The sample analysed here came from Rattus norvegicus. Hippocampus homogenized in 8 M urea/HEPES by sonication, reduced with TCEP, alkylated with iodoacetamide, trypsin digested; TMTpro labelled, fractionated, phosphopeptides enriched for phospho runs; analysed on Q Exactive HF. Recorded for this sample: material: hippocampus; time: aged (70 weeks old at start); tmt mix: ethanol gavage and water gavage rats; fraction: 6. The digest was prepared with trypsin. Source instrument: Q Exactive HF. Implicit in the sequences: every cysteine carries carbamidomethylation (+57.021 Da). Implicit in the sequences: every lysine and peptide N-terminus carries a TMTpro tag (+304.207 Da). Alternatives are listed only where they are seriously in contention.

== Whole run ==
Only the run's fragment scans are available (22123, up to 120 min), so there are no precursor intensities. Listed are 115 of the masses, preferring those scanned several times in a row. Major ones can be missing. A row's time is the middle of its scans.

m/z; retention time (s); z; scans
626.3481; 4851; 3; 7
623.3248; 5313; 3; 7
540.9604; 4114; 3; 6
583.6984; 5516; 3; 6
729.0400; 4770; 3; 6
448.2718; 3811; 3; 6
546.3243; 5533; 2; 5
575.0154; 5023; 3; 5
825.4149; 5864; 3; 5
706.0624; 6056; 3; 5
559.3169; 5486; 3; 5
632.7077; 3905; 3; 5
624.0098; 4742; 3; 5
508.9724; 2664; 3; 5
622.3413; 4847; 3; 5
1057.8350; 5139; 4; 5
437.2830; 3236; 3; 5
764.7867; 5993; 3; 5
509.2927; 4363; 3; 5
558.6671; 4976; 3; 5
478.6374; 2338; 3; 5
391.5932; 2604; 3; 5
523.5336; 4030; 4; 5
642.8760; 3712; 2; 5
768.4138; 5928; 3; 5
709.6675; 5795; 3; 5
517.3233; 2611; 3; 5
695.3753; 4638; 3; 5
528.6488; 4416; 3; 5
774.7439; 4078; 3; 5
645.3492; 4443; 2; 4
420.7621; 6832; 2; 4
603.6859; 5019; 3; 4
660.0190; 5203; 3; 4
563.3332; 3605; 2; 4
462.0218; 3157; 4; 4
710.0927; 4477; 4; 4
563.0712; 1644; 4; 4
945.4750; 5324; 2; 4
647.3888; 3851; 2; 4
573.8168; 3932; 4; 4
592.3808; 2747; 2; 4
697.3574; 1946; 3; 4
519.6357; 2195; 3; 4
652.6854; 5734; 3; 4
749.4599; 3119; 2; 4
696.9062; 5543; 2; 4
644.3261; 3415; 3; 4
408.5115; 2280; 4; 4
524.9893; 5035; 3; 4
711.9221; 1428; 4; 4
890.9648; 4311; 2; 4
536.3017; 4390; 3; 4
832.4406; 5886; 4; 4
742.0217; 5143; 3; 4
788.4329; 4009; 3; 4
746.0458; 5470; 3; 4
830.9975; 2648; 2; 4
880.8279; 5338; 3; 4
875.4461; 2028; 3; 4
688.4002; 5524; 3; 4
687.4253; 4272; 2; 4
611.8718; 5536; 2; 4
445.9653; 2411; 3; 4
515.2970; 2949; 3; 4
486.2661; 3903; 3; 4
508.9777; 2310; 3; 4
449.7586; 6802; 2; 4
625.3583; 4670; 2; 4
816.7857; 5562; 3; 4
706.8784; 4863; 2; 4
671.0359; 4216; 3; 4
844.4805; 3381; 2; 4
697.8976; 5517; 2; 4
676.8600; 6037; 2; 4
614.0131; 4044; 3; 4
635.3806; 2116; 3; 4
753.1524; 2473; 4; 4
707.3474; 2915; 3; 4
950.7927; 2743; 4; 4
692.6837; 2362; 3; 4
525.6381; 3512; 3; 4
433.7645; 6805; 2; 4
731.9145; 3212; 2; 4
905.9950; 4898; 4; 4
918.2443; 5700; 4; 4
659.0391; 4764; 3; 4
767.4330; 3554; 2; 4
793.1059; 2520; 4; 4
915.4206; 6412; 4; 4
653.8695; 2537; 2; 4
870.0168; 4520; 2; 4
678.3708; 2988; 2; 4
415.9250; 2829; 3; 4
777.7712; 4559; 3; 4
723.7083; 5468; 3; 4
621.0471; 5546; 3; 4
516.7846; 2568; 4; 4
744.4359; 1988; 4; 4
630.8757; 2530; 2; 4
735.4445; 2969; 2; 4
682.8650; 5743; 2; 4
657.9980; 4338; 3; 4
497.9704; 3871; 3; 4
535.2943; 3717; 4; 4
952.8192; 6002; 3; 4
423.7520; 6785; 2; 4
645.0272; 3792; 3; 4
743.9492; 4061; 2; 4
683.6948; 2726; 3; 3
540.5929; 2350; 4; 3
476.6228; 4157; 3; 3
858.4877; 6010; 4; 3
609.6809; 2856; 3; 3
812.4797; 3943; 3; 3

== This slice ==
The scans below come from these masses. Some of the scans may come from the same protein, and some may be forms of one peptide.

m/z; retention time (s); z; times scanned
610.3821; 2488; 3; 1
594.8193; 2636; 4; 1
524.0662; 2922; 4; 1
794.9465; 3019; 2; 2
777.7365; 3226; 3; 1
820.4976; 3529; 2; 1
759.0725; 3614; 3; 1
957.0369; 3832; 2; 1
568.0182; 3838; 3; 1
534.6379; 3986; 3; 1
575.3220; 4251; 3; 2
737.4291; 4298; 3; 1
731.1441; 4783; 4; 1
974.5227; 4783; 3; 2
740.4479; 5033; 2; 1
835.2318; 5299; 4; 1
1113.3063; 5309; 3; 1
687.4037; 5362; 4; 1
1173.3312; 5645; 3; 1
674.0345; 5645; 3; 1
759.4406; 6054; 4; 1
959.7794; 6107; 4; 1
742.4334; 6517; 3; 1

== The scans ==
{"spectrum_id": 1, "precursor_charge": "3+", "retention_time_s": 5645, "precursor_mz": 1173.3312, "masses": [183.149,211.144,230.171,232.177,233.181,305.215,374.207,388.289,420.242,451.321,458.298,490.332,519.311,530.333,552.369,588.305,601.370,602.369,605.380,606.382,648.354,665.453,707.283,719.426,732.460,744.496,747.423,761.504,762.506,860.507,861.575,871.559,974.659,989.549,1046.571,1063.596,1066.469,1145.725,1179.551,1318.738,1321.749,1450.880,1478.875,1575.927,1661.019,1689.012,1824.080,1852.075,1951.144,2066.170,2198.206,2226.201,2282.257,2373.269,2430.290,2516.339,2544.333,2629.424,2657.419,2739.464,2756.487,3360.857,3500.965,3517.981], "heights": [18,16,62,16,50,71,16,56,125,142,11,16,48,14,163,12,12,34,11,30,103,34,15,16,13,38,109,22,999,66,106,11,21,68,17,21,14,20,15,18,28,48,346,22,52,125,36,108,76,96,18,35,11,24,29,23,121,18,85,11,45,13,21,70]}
Call: DVEVLEGKPIYVDCFGNLVPLTK (99%)
Source protein: Ankyrin 2 (Ank2, F1M9N9)
Labelled peaks:
| m/z | ion |
|---|---|
| 762.506 | y4 |
| 1478.875 | b8 |
| 552.369 | y2 |
| 451.321 | y1 |
| 420.242 | b1 |
| 1689.012 | b10 |
| 2544.333 | b17 |
| 747.423 | b4 |
| 1852.075 | b11 |
| 861.575 | y5 |
| 648.354 | b3 |
| 2066.170 | b13 |
| 2657.419 | b18 |
| 1951.144 | b12 |
| 305.215 | whole tag |
| 3517.981 | precursor |
| 989.549 | b6 |
| 860.507 | b5 |
| 1661.019 | a10 |
| 519.311 | b2 |
| 1450.880 | a8 |
| 2756.487 | b19 |
| 744.496 | y4-H2O |
| 1824.080 | a11 |
| 2226.201 | b14 |
| 665.453 | y3 |
| 2430.290 | b16 |
| 2373.269 | b15 |
| 2516.339 | a17 |
| 1575.927 | b9 |
| 974.659 | y6 |
| 1145.725 | y8 |
| 183.149 | internal PI-CO |
| 2629.424 | a18 |
| 2198.206 | a14 |
| 1046.571 | b7 |
| 490.332 | internal GK |
| 374.207 | internal PIY |
| 211.144 | internal PI |
| 719.426 | a4 |
| 732.460 | internal LEGK |
| 588.305 | internal PIYVD |
| 2739.464 | b19-NH3 |

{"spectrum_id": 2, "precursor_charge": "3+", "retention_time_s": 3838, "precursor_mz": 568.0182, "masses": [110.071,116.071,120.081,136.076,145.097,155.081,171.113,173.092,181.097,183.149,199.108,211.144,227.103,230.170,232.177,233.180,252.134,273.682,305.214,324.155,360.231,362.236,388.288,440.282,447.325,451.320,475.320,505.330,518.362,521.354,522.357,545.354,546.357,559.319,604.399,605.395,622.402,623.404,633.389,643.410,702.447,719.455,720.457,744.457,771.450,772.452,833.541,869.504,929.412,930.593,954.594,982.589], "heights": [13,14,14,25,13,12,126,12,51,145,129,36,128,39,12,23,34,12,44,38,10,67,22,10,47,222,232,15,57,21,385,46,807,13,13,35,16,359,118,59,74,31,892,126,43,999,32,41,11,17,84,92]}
Call: GLAPEPLPTAK (99%)
Source protein: Ankyrin 2 (Ank2, F1M9N9)
Labelled peaks:
| m/z | ion |
|---|---|
| 772.452 | b5 |
| 720.457 | y4 |
| 546.357 | b3 |
| 522.357 | y2 |
| 623.404 | y3 |
| 475.320 | b2 |
| 451.320 | y1 |
| 183.149 | internal PL-CO |
| 199.108 | internal PT |
| 227.103 | internal PE |
| 744.457 | a5 |
| 171.113 | internal PT-CO |
| 982.589 | b7 |
| 954.594 | a7 |
| 702.447 | y4-H2O |
| 362.236 | b1 |
| 643.410 | b4 |
| 518.362 | a3 |
| 181.097 | internal PT-H2O |
| 447.325 | a2 |
| 305.214 | whole tag |
| 869.504 | b6 |
| 324.155 | internal PEP |
| 211.144 | internal PL |
| 605.395 | y3-H2O |
| 833.541 | y5 |
| 930.593 | y6 |
| 505.330 | y2-NH3 |
| 145.097 | internal TA-CO |
| 155.081 | internal TA-H2O |
| 173.092 | internal TA |

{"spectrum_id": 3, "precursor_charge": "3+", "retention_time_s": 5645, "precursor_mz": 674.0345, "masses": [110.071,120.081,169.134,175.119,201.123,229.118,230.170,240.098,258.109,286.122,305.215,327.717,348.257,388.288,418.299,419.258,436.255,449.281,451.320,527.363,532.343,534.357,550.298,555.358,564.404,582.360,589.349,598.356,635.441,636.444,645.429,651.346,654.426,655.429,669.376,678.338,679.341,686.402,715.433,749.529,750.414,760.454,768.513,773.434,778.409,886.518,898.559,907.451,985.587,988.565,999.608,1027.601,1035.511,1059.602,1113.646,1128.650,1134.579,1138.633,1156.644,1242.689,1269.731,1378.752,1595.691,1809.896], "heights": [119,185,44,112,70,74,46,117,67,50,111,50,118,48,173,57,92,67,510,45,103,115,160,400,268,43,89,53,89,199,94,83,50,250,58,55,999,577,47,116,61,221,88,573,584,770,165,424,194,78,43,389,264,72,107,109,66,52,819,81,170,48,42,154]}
Call: MNEVEQVLSPGMLLR (99%)
Source protein: Serpin family A member 4 (Serpina4, A0ABK0LIE8)
Labelled peaks:
| m/z | ion |
|---|---|
| 679.341 | b3 |
| 886.518 | y8 |
| 778.409 | b4 |
| 686.402 | y6 |
| 773.434 | y7 |
| 907.451 | b5 |
| 1035.511 | b6 |
| 985.587 | y9 |
| 550.298 | b2 |
| 240.098 | internal EQ-H2O |
| 175.119 | y1 |
| 305.215 | whole tag |
| 1113.646 | y10 |
| 436.255 | b1 |
| 589.349 | y5 |
| 651.346 | a3 |
| 1242.689 | y11 |
| 229.118 | internal EV |
| 201.123 | internal LS |
| 258.109 | internal EQ |
| 1134.579 | b7 |
| 750.414 | a4 |
| 669.376 | y6-NH3 |
| 286.122 | internal PGM |

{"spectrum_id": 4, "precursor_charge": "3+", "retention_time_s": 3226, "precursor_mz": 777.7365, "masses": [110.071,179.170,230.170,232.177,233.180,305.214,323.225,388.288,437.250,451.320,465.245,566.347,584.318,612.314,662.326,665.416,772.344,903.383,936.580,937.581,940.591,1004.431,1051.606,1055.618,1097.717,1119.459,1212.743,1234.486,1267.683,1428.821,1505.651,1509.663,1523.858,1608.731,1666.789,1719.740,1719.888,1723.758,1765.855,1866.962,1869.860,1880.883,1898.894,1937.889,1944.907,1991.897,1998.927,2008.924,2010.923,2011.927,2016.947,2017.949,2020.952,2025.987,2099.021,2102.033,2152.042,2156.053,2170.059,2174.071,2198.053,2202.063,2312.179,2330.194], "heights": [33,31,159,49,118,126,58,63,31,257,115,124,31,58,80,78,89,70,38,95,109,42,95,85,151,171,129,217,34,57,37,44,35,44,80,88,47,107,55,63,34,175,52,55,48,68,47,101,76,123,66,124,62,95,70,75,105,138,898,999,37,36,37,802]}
Call: CFCMTDDKVDK (99%)
Source protein: Ankyrin 2 (Ank2, F1M9N9)
Labelled peaks:
| m/z | ion |
|---|---|
| 451.320 | y1 |
| 1234.486 | b7 |
| 1880.883 | b10 |
| 1119.459 | b6 |
| 1097.717 | y4 |
| 1212.743 | y5 |
| 305.214 | whole tag |
| 566.347 | y2 |
| 465.245 | b1 |
| 772.344 | b3 |
| 1666.789 | b8 |
| 665.416 | y3 |
| 903.383 | b4 |
| 1866.962 | y10 |
| 612.314 | b2 |
| 1428.821 | y7 |
| 1765.855 | b9 |
| 1719.888 | y9 |
| 1004.431 | b5 |
| 437.250 | a1 |
| 584.318 | a2 |

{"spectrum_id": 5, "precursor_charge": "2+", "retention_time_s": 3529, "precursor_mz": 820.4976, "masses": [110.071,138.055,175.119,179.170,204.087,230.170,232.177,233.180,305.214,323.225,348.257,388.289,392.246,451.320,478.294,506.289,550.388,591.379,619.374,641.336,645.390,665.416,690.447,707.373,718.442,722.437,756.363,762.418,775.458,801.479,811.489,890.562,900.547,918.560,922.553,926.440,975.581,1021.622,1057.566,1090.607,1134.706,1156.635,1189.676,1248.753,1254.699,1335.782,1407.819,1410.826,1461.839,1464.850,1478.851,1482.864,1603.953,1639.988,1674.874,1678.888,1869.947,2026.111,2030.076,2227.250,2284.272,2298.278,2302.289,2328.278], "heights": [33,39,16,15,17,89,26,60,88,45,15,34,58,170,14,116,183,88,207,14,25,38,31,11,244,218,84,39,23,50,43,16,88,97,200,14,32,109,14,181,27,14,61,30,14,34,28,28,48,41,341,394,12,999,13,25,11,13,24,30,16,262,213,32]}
Call: SNIVTVGDVK (99%)
Source protein: Utrophin (Utrn, G3V7L1)
Labelled peaks:
| m/z | ion |
|---|---|
| 1639.988 | precursor |
| 718.442 | b4 |
| 722.437 | y4 |
| 619.374 | b3 |
| 922.553 | y6 |
| 550.388 | y2 |
| 1090.607 | b8 |
| 451.320 | y1 |
| 506.289 | b2 |
| 1021.622 | y7 |
| 918.560 | b6 |
| 900.547 | b6-H2O |
| 591.379 | a3 |
| 305.214 | whole tag |
| 1189.676 | b9 |
| 392.246 | b1 |
| 801.479 | b5-H2O |
| 811.489 | precursor-H2O++ |
| 665.416 | y3 |
| 975.581 | b7 |
| 690.447 | a4 |
| 1248.753 | y9 |
| 1134.706 | y8 |
| 890.562 | a6 |
| 478.294 | a2 |

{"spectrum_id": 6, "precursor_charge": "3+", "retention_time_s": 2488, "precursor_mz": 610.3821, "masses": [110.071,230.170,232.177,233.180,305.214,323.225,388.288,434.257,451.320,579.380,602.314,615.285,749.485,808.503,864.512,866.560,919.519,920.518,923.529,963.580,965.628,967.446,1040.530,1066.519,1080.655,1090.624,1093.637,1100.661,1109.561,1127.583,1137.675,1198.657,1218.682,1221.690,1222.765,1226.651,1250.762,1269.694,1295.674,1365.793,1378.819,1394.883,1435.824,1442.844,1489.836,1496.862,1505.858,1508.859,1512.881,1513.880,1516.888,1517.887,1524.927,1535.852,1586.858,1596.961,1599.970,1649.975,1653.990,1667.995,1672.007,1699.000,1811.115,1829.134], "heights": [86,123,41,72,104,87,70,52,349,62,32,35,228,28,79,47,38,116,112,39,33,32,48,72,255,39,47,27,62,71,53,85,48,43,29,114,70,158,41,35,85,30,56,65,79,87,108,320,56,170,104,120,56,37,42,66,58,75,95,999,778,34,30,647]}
Call: EKVDGLQK (99%)
Source protein: Hook microtubule-tethering protein 3 (Hook3, A0A8I6AQA0)
Labelled peaks:
| m/z | ion |
|---|---|
| 1829.134 | precursor |
| 451.320 | y1 |
| 1080.655 | b4 |
| 749.485 | y4 |
| 305.214 | whole tag |
| 1378.819 | b7 |
| 864.512 | y5 |
| 1250.762 | b6 |
| 579.380 | y2 |
| 1137.675 | b5 |
| 434.257 | b1 |
| 866.560 | b2 |
| 963.580 | y6 |
| 965.628 | b3 |
| 1222.765 | a6 |

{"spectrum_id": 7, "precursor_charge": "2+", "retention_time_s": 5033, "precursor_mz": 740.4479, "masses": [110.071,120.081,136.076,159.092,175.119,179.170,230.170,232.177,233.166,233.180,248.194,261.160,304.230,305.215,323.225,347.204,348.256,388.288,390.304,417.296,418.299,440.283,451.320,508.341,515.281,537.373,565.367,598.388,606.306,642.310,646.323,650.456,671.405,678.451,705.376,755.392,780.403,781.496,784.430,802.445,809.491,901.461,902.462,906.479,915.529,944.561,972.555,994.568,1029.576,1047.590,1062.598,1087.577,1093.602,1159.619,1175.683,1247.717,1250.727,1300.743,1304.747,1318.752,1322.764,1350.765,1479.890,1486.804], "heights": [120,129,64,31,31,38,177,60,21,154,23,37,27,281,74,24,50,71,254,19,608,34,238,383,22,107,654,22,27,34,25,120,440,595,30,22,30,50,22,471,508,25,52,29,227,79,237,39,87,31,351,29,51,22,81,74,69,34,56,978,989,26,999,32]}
Call: LFIMYGK (99%)
Source protein: Oxysterol-binding protein (Osbpl2, A6KMB6)
Labelled peaks:
| m/z | ion |
|---|---|
| 1479.890 | precursor |
| 565.367 | b2 |
| 418.299 | b1 |
| 678.451 | b3 |
| 809.491 | b4 |
| 802.445 | y4 |
| 671.405 | y3 |
| 508.341 | y2 |
| 1062.598 | y6 |
| 305.215 | whole tag |
| 390.304 | a1 |
| 451.320 | y1 |
| 972.555 | b5 |
| 915.529 | y5 |
| 120.081 | F immonium |
| 650.456 | a3 |
| 537.373 | a2 |
| 1029.576 | b6 |
| 944.561 | a5 |
| 136.076 | Y immonium |
| 781.496 | a4 |
| 261.160 | internal FI |
| 784.430 | y4-H2O |
| 233.166 | internal FI-CO |

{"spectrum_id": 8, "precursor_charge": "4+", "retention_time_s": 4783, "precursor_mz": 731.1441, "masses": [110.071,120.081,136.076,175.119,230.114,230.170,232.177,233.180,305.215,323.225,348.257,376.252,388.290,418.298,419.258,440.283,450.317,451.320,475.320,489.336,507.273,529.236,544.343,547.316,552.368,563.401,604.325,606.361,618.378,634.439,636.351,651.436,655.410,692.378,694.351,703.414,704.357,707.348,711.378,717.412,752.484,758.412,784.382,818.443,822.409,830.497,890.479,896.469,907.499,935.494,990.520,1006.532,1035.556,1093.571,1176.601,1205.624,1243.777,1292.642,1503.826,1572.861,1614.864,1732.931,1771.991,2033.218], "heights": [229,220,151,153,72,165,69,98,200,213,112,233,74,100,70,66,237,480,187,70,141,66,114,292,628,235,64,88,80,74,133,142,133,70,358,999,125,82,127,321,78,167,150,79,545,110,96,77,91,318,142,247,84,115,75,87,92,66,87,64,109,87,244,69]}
Call: NQM[Oxidation]QIASTLLNYGAETNTVTK (99%)
Source protein: Ankyrin 2 (Ank2, F1M9N9)
Labelled peaks:
| m/z | ion |
|---|---|
| 552.368 | y2 |
| 822.409 | b4 |
| 451.320 | y1 |
| 694.351 | b3 |
| 935.494 | b5 |
| 547.316 | b2 |
| 1006.532 | b6 |
| 305.215 | whole tag |
| 758.412 | b4-CH4SO |
| 136.076 | Y immonium |
| 651.436 | y3 |
| 1093.571 | b7 |
| 1614.864 | y12 |
| 907.499 | a5 |
| 752.484 | y4 |
| 1176.601 | b8-H2O |
| 419.258 | b1 |
| 604.325 | y9-NH3++ |

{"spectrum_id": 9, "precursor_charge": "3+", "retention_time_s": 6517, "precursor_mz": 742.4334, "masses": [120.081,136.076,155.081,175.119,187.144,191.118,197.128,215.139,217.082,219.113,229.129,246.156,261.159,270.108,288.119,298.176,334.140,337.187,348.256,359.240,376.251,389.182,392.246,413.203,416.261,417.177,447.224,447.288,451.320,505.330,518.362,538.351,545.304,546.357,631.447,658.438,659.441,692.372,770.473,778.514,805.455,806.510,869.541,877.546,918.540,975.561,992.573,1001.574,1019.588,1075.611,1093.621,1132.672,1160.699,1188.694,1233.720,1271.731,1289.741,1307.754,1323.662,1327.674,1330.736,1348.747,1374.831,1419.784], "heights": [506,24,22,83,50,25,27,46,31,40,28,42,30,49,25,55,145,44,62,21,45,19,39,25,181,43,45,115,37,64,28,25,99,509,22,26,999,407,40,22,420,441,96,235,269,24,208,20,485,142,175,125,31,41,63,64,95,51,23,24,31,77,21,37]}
Call: AAVIFADTLTLLFEGIAR (99%)
Source protein: Conserved oligomeric Golgi complex subunit 4 (Cog4, A6IZ72)
Labelled peaks:
| m/z | ion |
|---|---|
| 659.441 | b4 |
| 546.357 | b3 |
| 120.081 | F immonium |
| 1019.588 | y9 |
| 806.510 | b5 |
| 805.455 | y7 |
| 692.372 | y6 |
| 918.540 | y8 |
| 877.546 | b6 |
| 992.573 | b7 |
| 416.261 | y4 |
| 1093.621 | b8 |
| 334.140 | internal FAD |
| 1075.611 | b8-H2O |
| 1132.672 | y10 |
| 447.288 | b2 |
| 545.304 | y5 |
| 1289.741 | b10-H2O |
| 175.119 | y1 |
| 1348.747 | y12 |
| 1233.720 | y11 |
| 348.256 | a1 |
| 1307.754 | b10 |
| 187.144 | internal TL-CO |
| 270.108 | internal ADT-H2O |
| 215.139 | internal TL |
| 447.224 | internal IFAD |
| 376.251 | b1 |
| 246.156 | y2 |
| 1188.694 | b9-H2O |
| 219.113 | internal FA |
| 1419.784 | y13 |
| 1330.736 | y12-H2O |
| 217.082 | internal DT |
| 261.159 | internal IF |
| 518.362 | a3 |
| 229.129 | y2-NH3 |
| 197.128 | internal TL-H2O |
| 288.119 | internal ADT |
| 191.118 | internal FA-CO |
| 778.514 | a5 |
| 631.447 | a4 |
| 359.240 | y3 |
| 1001.574 | y9-H2O |

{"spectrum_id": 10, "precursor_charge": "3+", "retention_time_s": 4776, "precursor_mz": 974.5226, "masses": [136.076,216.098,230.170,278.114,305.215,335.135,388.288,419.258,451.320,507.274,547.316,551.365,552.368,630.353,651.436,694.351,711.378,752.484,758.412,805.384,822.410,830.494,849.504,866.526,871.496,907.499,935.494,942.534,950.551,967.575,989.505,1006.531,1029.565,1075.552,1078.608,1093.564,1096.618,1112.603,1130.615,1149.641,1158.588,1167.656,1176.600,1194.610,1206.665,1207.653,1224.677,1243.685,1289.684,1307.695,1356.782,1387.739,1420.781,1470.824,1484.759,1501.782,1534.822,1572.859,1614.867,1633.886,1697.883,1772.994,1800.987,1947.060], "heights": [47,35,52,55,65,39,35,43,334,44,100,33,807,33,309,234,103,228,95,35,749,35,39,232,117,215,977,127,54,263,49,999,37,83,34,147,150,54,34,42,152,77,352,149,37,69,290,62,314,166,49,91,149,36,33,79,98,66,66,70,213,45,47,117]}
The same neutral mass as scan 8, in a different charge state and at about the same time. Shared peaks include scan 8's b5, b6, b7, y1, y2, y3, y4 and y12.
Call: NQM[Oxidation]QIASTLLNYGAETNTVTK (99%)
Source protein: Ankyrin 2 (Ank2, F1M9N9)
Labelled peaks:
| m/z | ion |
|---|---|
| 1006.531 | b6 |
| 935.494 | b5 |
| 552.368 | y2 |
| 822.410 | b4 |
| 1176.600 | b8-H2O |
| 451.320 | y1 |
| 1289.684 | b9-H2O |
| 651.436 | y3 |
| 1224.677 | y9 |
| 967.575 | y6 |
| 694.351 | b3 |
| 866.526 | y5 |
| 752.484 | y4 |
| 907.499 | a5 |
| 1697.883 | b12 |
| 1307.695 | b9 |
| 1096.618 | y7 |
| 1194.610 | b8 |
| 1420.781 | b10 |
| 1093.564 | b7 |
| 942.534 | b6-CH4SO |
| 871.496 | b5-CH4SO |
| 547.316 | b2 |
| 1534.822 | b11 |
| 758.412 | b4-CH4SO |
| 1387.739 | y10 |
| 1075.552 | b7-H2O |
| 1501.782 | y11 |
| 1167.656 | y8 |
| 1633.886 | b12-CH4SO |
| 1207.653 | y9-NH3 |
| 1614.867 | y12 |
| 305.215 | whole tag |
| 278.114 | internal NY |
| 950.551 | y6-NH3 |
| 1356.782 | b10-CH4SO |
| 989.505 | b6-NH3 |
| 136.076 | Y immonium |
| 419.258 | b1 |
| 1149.641 | y8-H2O |
| 849.504 | y5-NH3 |
| 335.135 | internal NYG |
| 1206.665 | y9-H2O |
| 1029.565 | b7-CH4SO |
| 1470.824 | b11-CH4SO |
| 216.098 | internal TN |
| 805.384 | b4-NH3 |
| 1130.615 | b8-CH4SO |
| 1078.608 | y7-H2O |
| 630.353 | b3-CH4SO |
| 1484.759 | y11-NH3 |

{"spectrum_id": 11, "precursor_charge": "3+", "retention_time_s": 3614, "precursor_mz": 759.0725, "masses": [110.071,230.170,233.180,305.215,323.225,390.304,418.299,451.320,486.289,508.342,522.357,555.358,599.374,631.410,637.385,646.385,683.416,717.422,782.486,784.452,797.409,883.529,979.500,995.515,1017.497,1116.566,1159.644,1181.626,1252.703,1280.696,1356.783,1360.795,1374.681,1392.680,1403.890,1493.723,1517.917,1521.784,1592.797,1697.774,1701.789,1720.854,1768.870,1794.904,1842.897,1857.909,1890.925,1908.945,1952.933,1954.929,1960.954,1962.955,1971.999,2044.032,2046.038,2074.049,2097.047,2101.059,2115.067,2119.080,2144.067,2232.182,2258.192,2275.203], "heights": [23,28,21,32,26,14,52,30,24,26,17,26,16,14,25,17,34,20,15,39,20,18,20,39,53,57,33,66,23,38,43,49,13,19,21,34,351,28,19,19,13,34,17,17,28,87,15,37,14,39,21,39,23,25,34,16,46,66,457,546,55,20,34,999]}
Call: LHQVTFEVPTCEGK with a sodium ion in place of a proton (+21.982 Da); the site is not settled (90%)
Source protein: Synaptoporin (Synpr, P22831)
Labelled peaks:
| m/z | ion |
|---|---|
| 2275.203 | precursor |
| 1857.909 | y13 |
| 1181.626 | b7 |
| 418.299 | b1 |
| 995.515 | y6 |
| 1280.696 | b8 |
| 683.416 | b3 |
| 1720.854 | y12 |
| 1493.723 | y10 |
| 305.215 | whole tag |
| 451.320 | y1 |
| 555.358 | b2 |
| 508.342 | y2 |
| 637.385 | y3 |
| 1252.703 | a8 |
| 110.071 | H immonium |
| 797.409 | y4 |
| 1592.797 | y11 |
| 1392.680 | y9 |
| 883.529 | b5 |
| 782.486 | b4 |
| 390.304 | a1 |

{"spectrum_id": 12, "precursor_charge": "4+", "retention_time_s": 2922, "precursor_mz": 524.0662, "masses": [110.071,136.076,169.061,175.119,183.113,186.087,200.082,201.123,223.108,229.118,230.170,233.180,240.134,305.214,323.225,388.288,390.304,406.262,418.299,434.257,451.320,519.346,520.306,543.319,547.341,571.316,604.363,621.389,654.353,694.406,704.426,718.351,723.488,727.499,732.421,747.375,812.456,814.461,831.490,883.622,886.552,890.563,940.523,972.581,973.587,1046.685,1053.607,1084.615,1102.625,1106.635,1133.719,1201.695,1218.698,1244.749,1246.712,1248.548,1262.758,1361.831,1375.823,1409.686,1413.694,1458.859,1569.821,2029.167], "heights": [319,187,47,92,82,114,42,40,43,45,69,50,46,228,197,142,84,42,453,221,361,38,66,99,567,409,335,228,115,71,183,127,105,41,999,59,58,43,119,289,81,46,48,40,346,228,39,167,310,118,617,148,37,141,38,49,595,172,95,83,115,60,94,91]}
Call: LEGQVESYKK (99%)
Source protein: Hook microtubule-tethering protein 3 (Hook3, A0A8I6AQA0)
Labelled peaks:
| m/z | ion |
|---|---|
| 732.421 | b4 |
| 1133.719 | y4 |
| 1262.758 | y5 |
| 547.341 | b2 |
| 418.299 | b1 |
| 451.320 | y1 |
| 604.363 | b3 |
| 883.622 | y2 |
| 1046.685 | y3 |
| 305.214 | whole tag |
| 136.076 | Y immonium |
| 704.426 | a4 |
| 1361.831 | y6 |
| 1244.749 | y5-H2O |
| 831.490 | b5 |
| 186.087 | internal GQ |
| 390.304 | a1 |
| 229.118 | internal VE |
| 814.461 | b5-NH3 |
| 201.123 | internal VE-CO |
| 519.346 | a2 |

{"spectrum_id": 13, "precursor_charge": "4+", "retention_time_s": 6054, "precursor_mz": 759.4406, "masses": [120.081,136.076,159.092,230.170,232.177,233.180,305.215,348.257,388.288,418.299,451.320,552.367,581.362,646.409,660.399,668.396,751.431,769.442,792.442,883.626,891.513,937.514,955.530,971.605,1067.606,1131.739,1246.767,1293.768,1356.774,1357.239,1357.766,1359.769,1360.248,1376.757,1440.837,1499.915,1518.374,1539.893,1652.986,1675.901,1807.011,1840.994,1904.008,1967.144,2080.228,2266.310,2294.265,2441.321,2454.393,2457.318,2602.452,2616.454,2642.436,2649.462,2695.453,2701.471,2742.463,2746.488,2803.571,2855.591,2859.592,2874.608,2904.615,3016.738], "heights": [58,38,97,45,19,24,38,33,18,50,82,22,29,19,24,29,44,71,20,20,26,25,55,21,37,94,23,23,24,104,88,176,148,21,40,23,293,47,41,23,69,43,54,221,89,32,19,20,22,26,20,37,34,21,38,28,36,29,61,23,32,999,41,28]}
Call: unidentified

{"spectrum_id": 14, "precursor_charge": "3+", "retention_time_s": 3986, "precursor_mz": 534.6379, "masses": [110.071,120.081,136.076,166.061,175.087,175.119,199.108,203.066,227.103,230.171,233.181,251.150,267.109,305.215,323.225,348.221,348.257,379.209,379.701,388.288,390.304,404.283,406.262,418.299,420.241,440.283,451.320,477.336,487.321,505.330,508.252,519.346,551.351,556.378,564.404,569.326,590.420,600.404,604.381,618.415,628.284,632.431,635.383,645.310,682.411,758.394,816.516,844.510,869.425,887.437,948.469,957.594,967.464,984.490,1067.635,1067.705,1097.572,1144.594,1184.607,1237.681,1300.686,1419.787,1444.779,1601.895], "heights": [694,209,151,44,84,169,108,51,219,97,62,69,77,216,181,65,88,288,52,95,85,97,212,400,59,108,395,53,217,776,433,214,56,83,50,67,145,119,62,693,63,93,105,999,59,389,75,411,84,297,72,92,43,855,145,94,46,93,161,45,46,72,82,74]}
Call: LSLPEIHEGFR (99%)
Source protein: Serpin family A member 4 (Serpina4, A0ABK0LIE8)
Labelled peaks:
| m/z | ion |
|---|---|
| 645.310 | y5 |
| 984.490 | y8 |
| 505.330 | b2 |
| 110.071 | H immonium |
| 618.415 | b3 |
| 508.252 | y4 |
| 844.510 | b5 |
| 418.299 | b1 |
| 758.394 | y6 |
| 887.437 | y7 |
| 379.209 | y3 |
| 227.103 | internal PE |
| 487.321 | b2-H2O |
| 305.215 | whole tag |
| 120.081 | F immonium |
| 175.119 | y1 |
| 1184.607 | y10 |
| 590.420 | a3 |
| 600.404 | b3-H2O |
| 199.108 | internal PE-CO |
| 957.594 | b6 |
| 390.304 | a1 |
| 869.425 | y7-H2O |
| 267.109 | internal HE |
| 816.516 | a5 |
| 1601.895 | precursor |
| 251.150 | internal IH |
| 628.284 | y5-NH3 |
| 477.336 | a2 |
| 379.701 | y6++ |
| 1097.572 | y9 |
| 967.464 | y8-NH3 |

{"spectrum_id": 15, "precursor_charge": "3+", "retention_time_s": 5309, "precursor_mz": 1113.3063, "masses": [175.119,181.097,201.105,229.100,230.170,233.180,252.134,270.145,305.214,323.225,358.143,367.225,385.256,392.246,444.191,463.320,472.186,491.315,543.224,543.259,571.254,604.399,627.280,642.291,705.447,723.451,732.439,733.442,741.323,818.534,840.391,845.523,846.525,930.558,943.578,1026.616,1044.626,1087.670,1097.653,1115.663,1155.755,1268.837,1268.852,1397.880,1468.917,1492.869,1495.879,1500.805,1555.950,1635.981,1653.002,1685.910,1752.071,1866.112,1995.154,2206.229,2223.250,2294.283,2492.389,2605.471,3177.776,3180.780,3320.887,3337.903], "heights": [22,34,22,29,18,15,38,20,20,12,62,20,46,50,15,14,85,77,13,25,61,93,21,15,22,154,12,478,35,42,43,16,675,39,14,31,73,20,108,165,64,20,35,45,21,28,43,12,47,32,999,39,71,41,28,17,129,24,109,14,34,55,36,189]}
Call: SVIEIPTAPMENVPSAEIKPQIPIR (99%)
Source protein: Ankyrin 2 (Ank2, F1M9N9)
Labelled peaks:
| m/z | ion |
|---|---|
| 1653.002 | y12 |
| 846.525 | b5 |
| 733.442 | b4 |
| 3337.903 | precursor |
| 1115.663 | b8 |
| 723.451 | y6 |
| 2223.250 | y17 |
| 2492.389 | y20 |
| 1097.653 | b8-H2O |
| 604.399 | b3 |
| 472.186 | internal PMEN |
| 491.315 | b2 |
| 1044.626 | b7 |
| 1752.071 | y13 |
| 1155.755 | y7 |
| 358.143 | internal PME |
| 571.254 | internal PMENV |
| 392.246 | b1 |
| 1555.950 | y11 |
| 385.256 | y3 |
| 1397.880 | y9 |
| 818.534 | a5 |
| 1866.112 | y14 |
| 930.558 | internal PSAEIK |
| 1685.910 | b13 |
| 252.134 | internal PTA-H2O |
| 1635.981 | y12-NH3 |
| 1026.616 | b7-H2O |
| 229.100 | internal PM |
| 1995.154 | y15 |
| 2294.283 | y18 |
| 175.119 | y1 |
| 201.105 | internal PM-CO |
| 705.447 | a4 |
| 1468.917 | y10 |
| 627.280 | internal PTAPME |
| 305.214 | whole tag |
| 1268.837 | y8 |
| 270.145 | internal PTA |
| 1087.670 | a8 |
| 2206.229 | y17-NH3 |
| 943.578 | b6 |
| 2605.471 | y21 |
| 463.320 | a2 |

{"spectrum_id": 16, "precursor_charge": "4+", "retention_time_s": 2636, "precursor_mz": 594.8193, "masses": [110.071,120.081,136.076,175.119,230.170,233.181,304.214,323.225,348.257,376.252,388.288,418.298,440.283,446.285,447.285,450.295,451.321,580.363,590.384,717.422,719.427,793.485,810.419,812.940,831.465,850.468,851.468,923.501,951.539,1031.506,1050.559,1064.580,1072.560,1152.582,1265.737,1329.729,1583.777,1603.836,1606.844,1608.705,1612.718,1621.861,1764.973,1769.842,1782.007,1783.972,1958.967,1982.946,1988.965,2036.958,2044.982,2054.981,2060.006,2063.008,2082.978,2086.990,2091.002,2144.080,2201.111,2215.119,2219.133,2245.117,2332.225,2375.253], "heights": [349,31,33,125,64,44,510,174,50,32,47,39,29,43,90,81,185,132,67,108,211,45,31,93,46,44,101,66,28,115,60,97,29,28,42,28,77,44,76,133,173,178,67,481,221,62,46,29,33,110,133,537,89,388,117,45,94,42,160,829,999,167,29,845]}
Call: LTACLQGQQGAEADKR, carrying a sodium ion in place of a proton (+21.982 Da) at an undetermined site (30%)
Source protein: Rho GTPase-activating protein 44 (Arhgap44, F1LQX4), if the peptide is right
Labelled peaks:
| m/z | ion |
|---|---|
| 304.214 | y2++ |
| 1769.842 | b14 |
| 175.119 | y1 |
| 1583.777 | b12 |
| 590.384 | b3 |
| 1958.967 | y15 |
| 793.485 | y4 |
| 418.298 | b1 |
| 1072.560 | y7 |

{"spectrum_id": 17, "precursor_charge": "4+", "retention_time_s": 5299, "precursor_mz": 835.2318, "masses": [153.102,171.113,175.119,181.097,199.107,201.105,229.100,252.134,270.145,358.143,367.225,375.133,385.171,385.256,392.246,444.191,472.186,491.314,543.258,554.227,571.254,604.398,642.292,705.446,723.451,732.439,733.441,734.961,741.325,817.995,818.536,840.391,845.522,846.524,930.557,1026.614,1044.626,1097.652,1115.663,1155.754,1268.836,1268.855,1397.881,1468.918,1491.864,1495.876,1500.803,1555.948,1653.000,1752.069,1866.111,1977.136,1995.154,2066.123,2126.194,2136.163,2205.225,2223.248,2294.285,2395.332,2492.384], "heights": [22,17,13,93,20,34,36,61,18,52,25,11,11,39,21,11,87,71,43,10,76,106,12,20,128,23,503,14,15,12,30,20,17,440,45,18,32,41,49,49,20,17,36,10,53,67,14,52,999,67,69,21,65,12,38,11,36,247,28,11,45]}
The same neutral mass as scan 15, in a different charge state and at about the same time. Recurring here: that scan's y11, y12, y13, y14, y15, y17, y18 and y20.
Call: SVIEIPTAPMENVPSAEIKPQIPIR (99%)
Source protein: Ankyrin 2 (Ank2, F1M9N9)
Labelled peaks:
| m/z | ion |
|---|---|
| 1653.000 | y12 |
| 733.441 | b4 |
| 846.524 | b5 |
| 2223.248 | y17 |
| 723.451 | y6 |
| 604.398 | b3 |
| 181.097 | internal PT-H2O |
| 472.186 | internal PMEN |
| 571.254 | internal PMENV |
| 491.314 | b2 |
| 1866.111 | y14 |
| 1752.069 | y13 |
| 1995.154 | y15 |
| 252.134 | internal PTA-H2O |
| 358.143 | internal PME |
| 1555.948 | y11 |
| 1155.754 | y7 |
| 1115.663 | b8 |
| 930.557 | internal PSAEIK |
| 2492.384 | y20 |
| 1097.652 | b8-H2O |
| 385.256 | y3 |
| 2126.194 | y16 |
| 229.100 | internal PM |
| 1397.881 | y9 |
| 2205.225 | y17-H2O |
| 201.105 | internal PM-CO |
| 1044.626 | b7 |
| 2294.285 | y18 |
| 392.246 | b1 |
| 1977.136 | y15-H2O |
| 705.446 | a4 |
| 199.107 | internal PT |
| 1268.836 | y8 |
| 1026.614 | b7-H2O |
| 270.145 | internal PTA |
| 171.113 | internal PT-CO |
| 734.961 | y10++ |
| 175.119 | y1 |
| 817.995 | y12-H2O++ |
| 375.133 | internal MEN |
| 2395.332 | y19 |
| 385.171 | internal PSAE |
| 1468.918 | y10 |

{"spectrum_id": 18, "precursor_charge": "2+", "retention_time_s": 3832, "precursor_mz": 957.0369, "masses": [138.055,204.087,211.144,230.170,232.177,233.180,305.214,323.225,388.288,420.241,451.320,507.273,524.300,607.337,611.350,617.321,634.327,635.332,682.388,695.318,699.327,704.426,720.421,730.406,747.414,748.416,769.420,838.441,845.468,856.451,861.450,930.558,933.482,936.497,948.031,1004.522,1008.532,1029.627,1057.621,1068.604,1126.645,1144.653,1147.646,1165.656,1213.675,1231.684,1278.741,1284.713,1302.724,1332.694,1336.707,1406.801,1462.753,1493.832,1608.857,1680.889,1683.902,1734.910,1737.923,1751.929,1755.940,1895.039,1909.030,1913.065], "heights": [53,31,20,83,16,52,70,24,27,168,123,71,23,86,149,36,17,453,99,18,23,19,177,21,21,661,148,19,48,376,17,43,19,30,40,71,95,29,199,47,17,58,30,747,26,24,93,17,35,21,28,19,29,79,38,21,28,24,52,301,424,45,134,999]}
Call: DSQLPLVSSACK (99%)
Source protein: Ankyrin 2 (Ank2, F1M9N9)
Labelled peaks:
| m/z | ion |
|---|---|
| 1913.065 | precursor |
| 1165.656 | y8 |
| 748.416 | b4 |
| 635.332 | b3 |
| 856.451 | y5 |
| 1057.621 | b7 |
| 720.421 | a4 |
| 420.241 | b1 |
| 611.350 | y2 |
| 769.420 | y4 |
| 451.320 | y1 |
| 682.388 | y3 |
| 1278.741 | y9 |
| 607.337 | a3 |
| 1493.832 | y11 |
| 507.273 | b2 |
| 305.214 | whole tag |
| 1144.653 | b8 |
| 845.468 | b5 |
| 1068.604 | y7 |
| 948.031 | precursor-H2O++ |
| 617.321 | b3-H2O |
| 1302.724 | b10 |
| 1147.646 | y8-H2O |
| 1029.627 | a7 |
| 1462.753 | b11 |
| 1213.675 | b9-H2O |
| 1231.684 | b9 |
| 747.414 | y11++ |
| 730.406 | b4-H2O |
| 211.144 | internal LP |
| 1406.801 | y10 |
| 838.441 | y5-H2O |
| 1284.713 | b10-H2O |
| 1126.645 | b8-H2O |

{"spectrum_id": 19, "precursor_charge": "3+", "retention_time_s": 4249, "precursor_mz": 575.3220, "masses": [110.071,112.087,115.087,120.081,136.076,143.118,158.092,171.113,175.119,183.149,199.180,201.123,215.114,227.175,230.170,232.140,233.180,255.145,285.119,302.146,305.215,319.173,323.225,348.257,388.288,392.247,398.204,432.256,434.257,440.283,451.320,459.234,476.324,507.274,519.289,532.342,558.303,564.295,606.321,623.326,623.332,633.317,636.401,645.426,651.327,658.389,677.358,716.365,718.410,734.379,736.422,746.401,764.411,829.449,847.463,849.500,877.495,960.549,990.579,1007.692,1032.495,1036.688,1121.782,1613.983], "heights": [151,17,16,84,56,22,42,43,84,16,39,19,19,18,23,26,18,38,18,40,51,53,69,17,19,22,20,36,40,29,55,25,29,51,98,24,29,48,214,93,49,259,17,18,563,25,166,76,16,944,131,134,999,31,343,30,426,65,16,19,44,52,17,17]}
Call: SDGSLLLGASSLSGR (99%)
Source protein: Methylosome protein WDR77 (Wdr77, Q4QR85)
Labelled peaks:
| m/z | ion |
|---|---|
| 764.411 | b5 |
| 734.379 | y8 |
| 651.327 | b4 |
| 877.495 | b6 |
| 847.463 | y9 |
| 633.317 | b4-H2O |
| 606.321 | y6 |
| 677.358 | y7 |
| 746.401 | b5-H2O |
| 736.422 | a5 |
| 519.289 | y5 |
| 175.119 | y1 |
| 716.365 | y8-H2O |
| 960.549 | y10 |
| 319.173 | y3 |
| 305.215 | whole tag |
| 507.274 | b2 |
| 623.332 | a4 |
| 564.295 | b3 |
| 171.113 | internal LG |
| 158.092 | y1-NH3 |
| 302.146 | y3-NH3 |
| 199.180 | internal LL-CO |
| 432.256 | y4 |
| 829.449 | y9-H2O |
| 849.500 | a6 |
| 232.140 | y2 |
| 392.247 | b1 |
| 143.118 | internal LG-CO |
| 215.114 | y2-NH3 |
| 201.123 | internal SL |
| 227.175 | internal LL |
| 112.087 | R-NH3 immonium |
| 990.579 | b7 |

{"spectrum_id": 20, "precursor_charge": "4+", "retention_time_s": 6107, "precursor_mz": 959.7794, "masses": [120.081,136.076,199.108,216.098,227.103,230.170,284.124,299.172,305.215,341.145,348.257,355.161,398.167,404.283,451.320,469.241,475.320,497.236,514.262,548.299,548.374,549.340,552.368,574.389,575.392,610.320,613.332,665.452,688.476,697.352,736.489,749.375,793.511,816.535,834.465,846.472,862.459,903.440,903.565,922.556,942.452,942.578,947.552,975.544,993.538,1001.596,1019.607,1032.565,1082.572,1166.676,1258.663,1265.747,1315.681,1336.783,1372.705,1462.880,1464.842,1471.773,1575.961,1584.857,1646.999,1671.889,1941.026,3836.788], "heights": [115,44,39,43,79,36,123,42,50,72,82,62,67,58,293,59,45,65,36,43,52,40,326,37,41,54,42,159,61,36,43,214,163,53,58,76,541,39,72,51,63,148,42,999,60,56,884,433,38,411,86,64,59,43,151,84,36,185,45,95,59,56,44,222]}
Call: QDSNLIGPEGGVLSSTVVSQVQAVFPEGALTK (99%)
Source protein: Ankyrin 2 (Ank2, F1M9N9)
Labelled peaks:
| m/z | ion |
|---|---|
| 975.544 | b6 |
| 1019.607 | y7 |
| 862.459 | b5 |
| 1032.565 | b7 |
| 1166.676 | y8 |
| 552.368 | y2 |
| 451.320 | y1 |
| 749.375 | b4 |
| 1471.773 | b12 |
| 793.511 | y5 |
| 665.452 | y3 |
| 1372.705 | b11 |
| 284.124 | internal GPE |
| 120.081 | F immonium |
| 1584.857 | b13 |
| 1258.663 | b9 |
| 227.103 | internal PE |
| 341.145 | internal GPEG |
| 1265.747 | y9 |
| 355.161 | internal PEGA |
| 1315.681 | b10 |
| 834.465 | a5 |
| 1671.889 | b14 |
| 1001.596 | y7-H2O |
| 922.556 | y6 |
| 305.215 | whole tag |
| 1941.026 | b17-H2O |
| 736.489 | y4 |
| 548.299 | b2 |
| 216.098 | internal SQ |
| 1336.783 | y10 |
| 299.172 | internal VQA |
| 947.552 | a6 |
| 199.108 | internal PE-CO |
| 1464.842 | y11 |

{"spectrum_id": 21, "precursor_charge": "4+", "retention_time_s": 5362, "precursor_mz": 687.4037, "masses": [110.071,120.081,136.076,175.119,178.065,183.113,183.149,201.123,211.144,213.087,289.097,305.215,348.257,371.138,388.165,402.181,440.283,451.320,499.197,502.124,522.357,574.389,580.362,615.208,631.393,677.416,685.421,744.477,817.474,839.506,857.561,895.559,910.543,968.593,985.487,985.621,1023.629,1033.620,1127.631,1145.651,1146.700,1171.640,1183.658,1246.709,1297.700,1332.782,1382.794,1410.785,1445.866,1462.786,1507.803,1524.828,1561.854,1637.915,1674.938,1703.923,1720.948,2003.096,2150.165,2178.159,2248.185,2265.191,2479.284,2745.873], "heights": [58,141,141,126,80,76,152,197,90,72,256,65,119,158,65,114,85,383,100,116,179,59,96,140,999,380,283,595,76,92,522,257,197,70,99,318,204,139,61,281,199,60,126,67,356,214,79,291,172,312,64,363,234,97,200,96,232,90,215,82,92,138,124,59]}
Call: GLVHQAICNLNITLPIYAK (99%)
Source protein: Ankyrin 2 (Ank2, F1M9N9)
Labelled peaks:
| m/z | ion |
|---|---|
| 451.320 | y1 |
| 1524.828 | b11 |
| 1297.700 | b9 |
| 1410.785 | b10 |
| 685.421 | y3 |
| 895.559 | y5 |
| 1720.948 | b13-H2O |
| 1023.629 | b7 |
| 910.543 | b6 |
| 522.357 | y2 |
| 136.076 | Y immonium |
| 1183.658 | b8 |
| 1637.915 | b12 |
| 839.506 | b5 |
| 1382.794 | a10 |
| 305.215 | whole tag |
| 388.165 | internal ICN |
| 1507.803 | b11-NH3 |
| 1127.631 | y17-H2O++ |
| 574.389 | b3 |
| 110.071 | H immonium |

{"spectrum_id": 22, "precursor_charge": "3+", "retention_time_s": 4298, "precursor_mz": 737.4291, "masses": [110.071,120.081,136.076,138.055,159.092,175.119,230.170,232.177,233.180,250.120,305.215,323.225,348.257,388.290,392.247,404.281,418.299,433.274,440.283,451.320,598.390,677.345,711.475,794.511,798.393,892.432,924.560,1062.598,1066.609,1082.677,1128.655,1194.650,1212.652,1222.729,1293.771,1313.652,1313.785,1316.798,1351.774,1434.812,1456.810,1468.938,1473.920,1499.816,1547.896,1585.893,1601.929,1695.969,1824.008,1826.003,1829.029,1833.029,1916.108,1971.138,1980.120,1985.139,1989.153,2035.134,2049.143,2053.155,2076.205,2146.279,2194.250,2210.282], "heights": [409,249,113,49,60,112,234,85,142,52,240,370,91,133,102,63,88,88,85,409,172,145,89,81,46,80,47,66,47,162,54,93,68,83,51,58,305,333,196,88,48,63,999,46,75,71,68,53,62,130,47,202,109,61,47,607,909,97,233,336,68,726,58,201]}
Call: QEDKLEM[Oxidation]LFK via the M+1 peak (90%)
Source protein: SEC24 homolog C, COPII coat complex component (Sec24c, A0A0G2K626)
Labelled peaks:
| m/z | ion |
|---|---|
| 451.320 | y1 |
| 120.081 | F immonium |
| 305.215 | whole tag |
| 1351.774 | b6 |
| 598.390 | y2 |
| 677.345 | b3 |
| 711.475 | y3 |
| 433.274 | b1 |
| 1434.812 | b7-CH4SO |
| 1222.729 | b5 |
| 794.511 | y4-CH4SO |
| 1547.896 | b8-CH4SO |
| 1468.938 | y7-CH4SO |

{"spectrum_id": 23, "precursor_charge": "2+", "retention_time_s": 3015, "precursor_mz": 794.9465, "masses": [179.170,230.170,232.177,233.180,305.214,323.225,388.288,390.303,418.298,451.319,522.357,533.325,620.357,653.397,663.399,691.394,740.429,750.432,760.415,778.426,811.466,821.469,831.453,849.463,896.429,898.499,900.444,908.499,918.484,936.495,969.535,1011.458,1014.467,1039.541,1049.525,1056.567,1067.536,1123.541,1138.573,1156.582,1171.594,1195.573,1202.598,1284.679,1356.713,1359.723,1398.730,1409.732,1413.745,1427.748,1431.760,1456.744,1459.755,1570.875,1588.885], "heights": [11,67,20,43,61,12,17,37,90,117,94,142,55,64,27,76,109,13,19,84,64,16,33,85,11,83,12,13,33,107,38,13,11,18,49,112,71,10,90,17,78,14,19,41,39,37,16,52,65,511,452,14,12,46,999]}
Call: LDSASASMAK (99%)
Source protein: Long-chain specific acyl-CoA dehydrogenase, mitochondrial (Acadl, P15650)
Labelled peaks:
| m/z | ion |
|---|---|
| 1588.885 | precursor |
| 533.325 | b2 |
| 451.319 | y1 |
| 1056.567 | y8 |
| 740.429 | y4 |
| 936.495 | b7 |
| 522.357 | y2 |
| 1138.573 | b9 |
| 418.298 | b1 |
| 849.463 | b6 |
| 778.426 | b5 |
| 898.499 | y6 |
| 1171.594 | y9 |
| 691.394 | b4 |
| 1067.536 | b8 |
| 811.466 | y5 |
| 653.397 | y3 |
| 305.214 | whole tag |
| 620.357 | b3 |
| 1049.525 | b8-H2O |
| 969.535 | y7 |
| 390.303 | a1 |
| 831.453 | b6-H2O |
| 918.484 | b7-H2O |
| 663.399 | a4 |
| 760.415 | b5-H2O |
| 1039.541 | y8-NH3 |
| 821.469 | a6 |
| 750.432 | a5 |
| 908.499 | a7 |

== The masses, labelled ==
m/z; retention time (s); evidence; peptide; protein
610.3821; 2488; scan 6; EKVDGLQK; Hook3
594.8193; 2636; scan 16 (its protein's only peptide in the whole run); LTACLQGQQGAEADKR + a sodium ion in place of a proton (+21.982 Da) (site open) (only a guess); Arhgap44, if the peptide is right (rests on one peptide)
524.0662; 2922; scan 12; LEGQVESYKK; Hook3
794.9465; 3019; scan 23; LDSASASMAK; Acadl
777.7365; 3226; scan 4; CFCMTDDKVDK; Ank2
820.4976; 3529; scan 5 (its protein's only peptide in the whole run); SNIVTVGDVK; Utrn (rests on one peptide)
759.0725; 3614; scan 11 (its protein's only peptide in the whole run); LHQVTFEVPTCEGK, carrying a sodium ion in place of a proton (+21.982 Da) at an undetermined site; Synpr (rests on one peptide)
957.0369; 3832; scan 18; DSQLPLVSSACK; Ank2
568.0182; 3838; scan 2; GLAPEPLPTAK; Ank2
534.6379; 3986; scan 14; LSLPEIHEGFR; Serpina4
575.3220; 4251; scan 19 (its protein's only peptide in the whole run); SDGSLLLGASSLSGR; Wdr77 (rests on one peptide)
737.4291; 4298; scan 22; QEDKLEM[Oxidation]LFK via the M+1 peak; Sec24c
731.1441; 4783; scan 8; NQM[Oxidation]QIASTLLNYGAETNTVTK; Ank2
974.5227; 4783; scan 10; NQM[Oxidation]QIASTLLNYGAETNTVTK; Ank2
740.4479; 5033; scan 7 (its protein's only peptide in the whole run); LFIMYGK; Osbpl2 (rests on one peptide)
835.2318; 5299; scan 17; SVIEIPTAPMENVPSAEIKPQIPIR; Ank2
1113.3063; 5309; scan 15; SVIEIPTAPMENVPSAEIKPQIPIR; Ank2
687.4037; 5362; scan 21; GLVHQAICNLNITLPIYAK; Ank2
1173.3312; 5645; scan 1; DVEVLEGKPIYVDCFGNLVPLTK; Ank2
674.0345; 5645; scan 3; MNEVEQVLSPGMLLR; Serpina4
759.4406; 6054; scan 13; not assigned; -
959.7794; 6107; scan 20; QDSNLIGPEGGVLSSTVVSQVQAVFPEGALTK; Ank2
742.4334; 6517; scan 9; AAVIFADTLTLLFEGIAR; Cog4

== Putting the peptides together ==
- Scans 1, 2, 4, 8, 10, 15, 17, 18, 20 and 21: 8 peptides of Ankyrin 2 (Ank2, F1M9N9). These scans cover residues 619-639, 1150-1181, 1337-1347, 1363-1385, 1430-1448, 1733-1743, 2339-2350 and 3266-3290 of its 3928 residues.
- Scans 3 and 14: 2 peptides of Serpin family A member 4 (Serpina4, A0ABK0LIE8). These scans cover residues 139-149 and 313-327 of its 453 residues.
- Scans 6 and 12: 2 peptides of Hook microtubule-tethering protein 3 (Hook3, A0A8I6AQA0). These scans cover residues 316-325 and 401-408 of its 720 residues.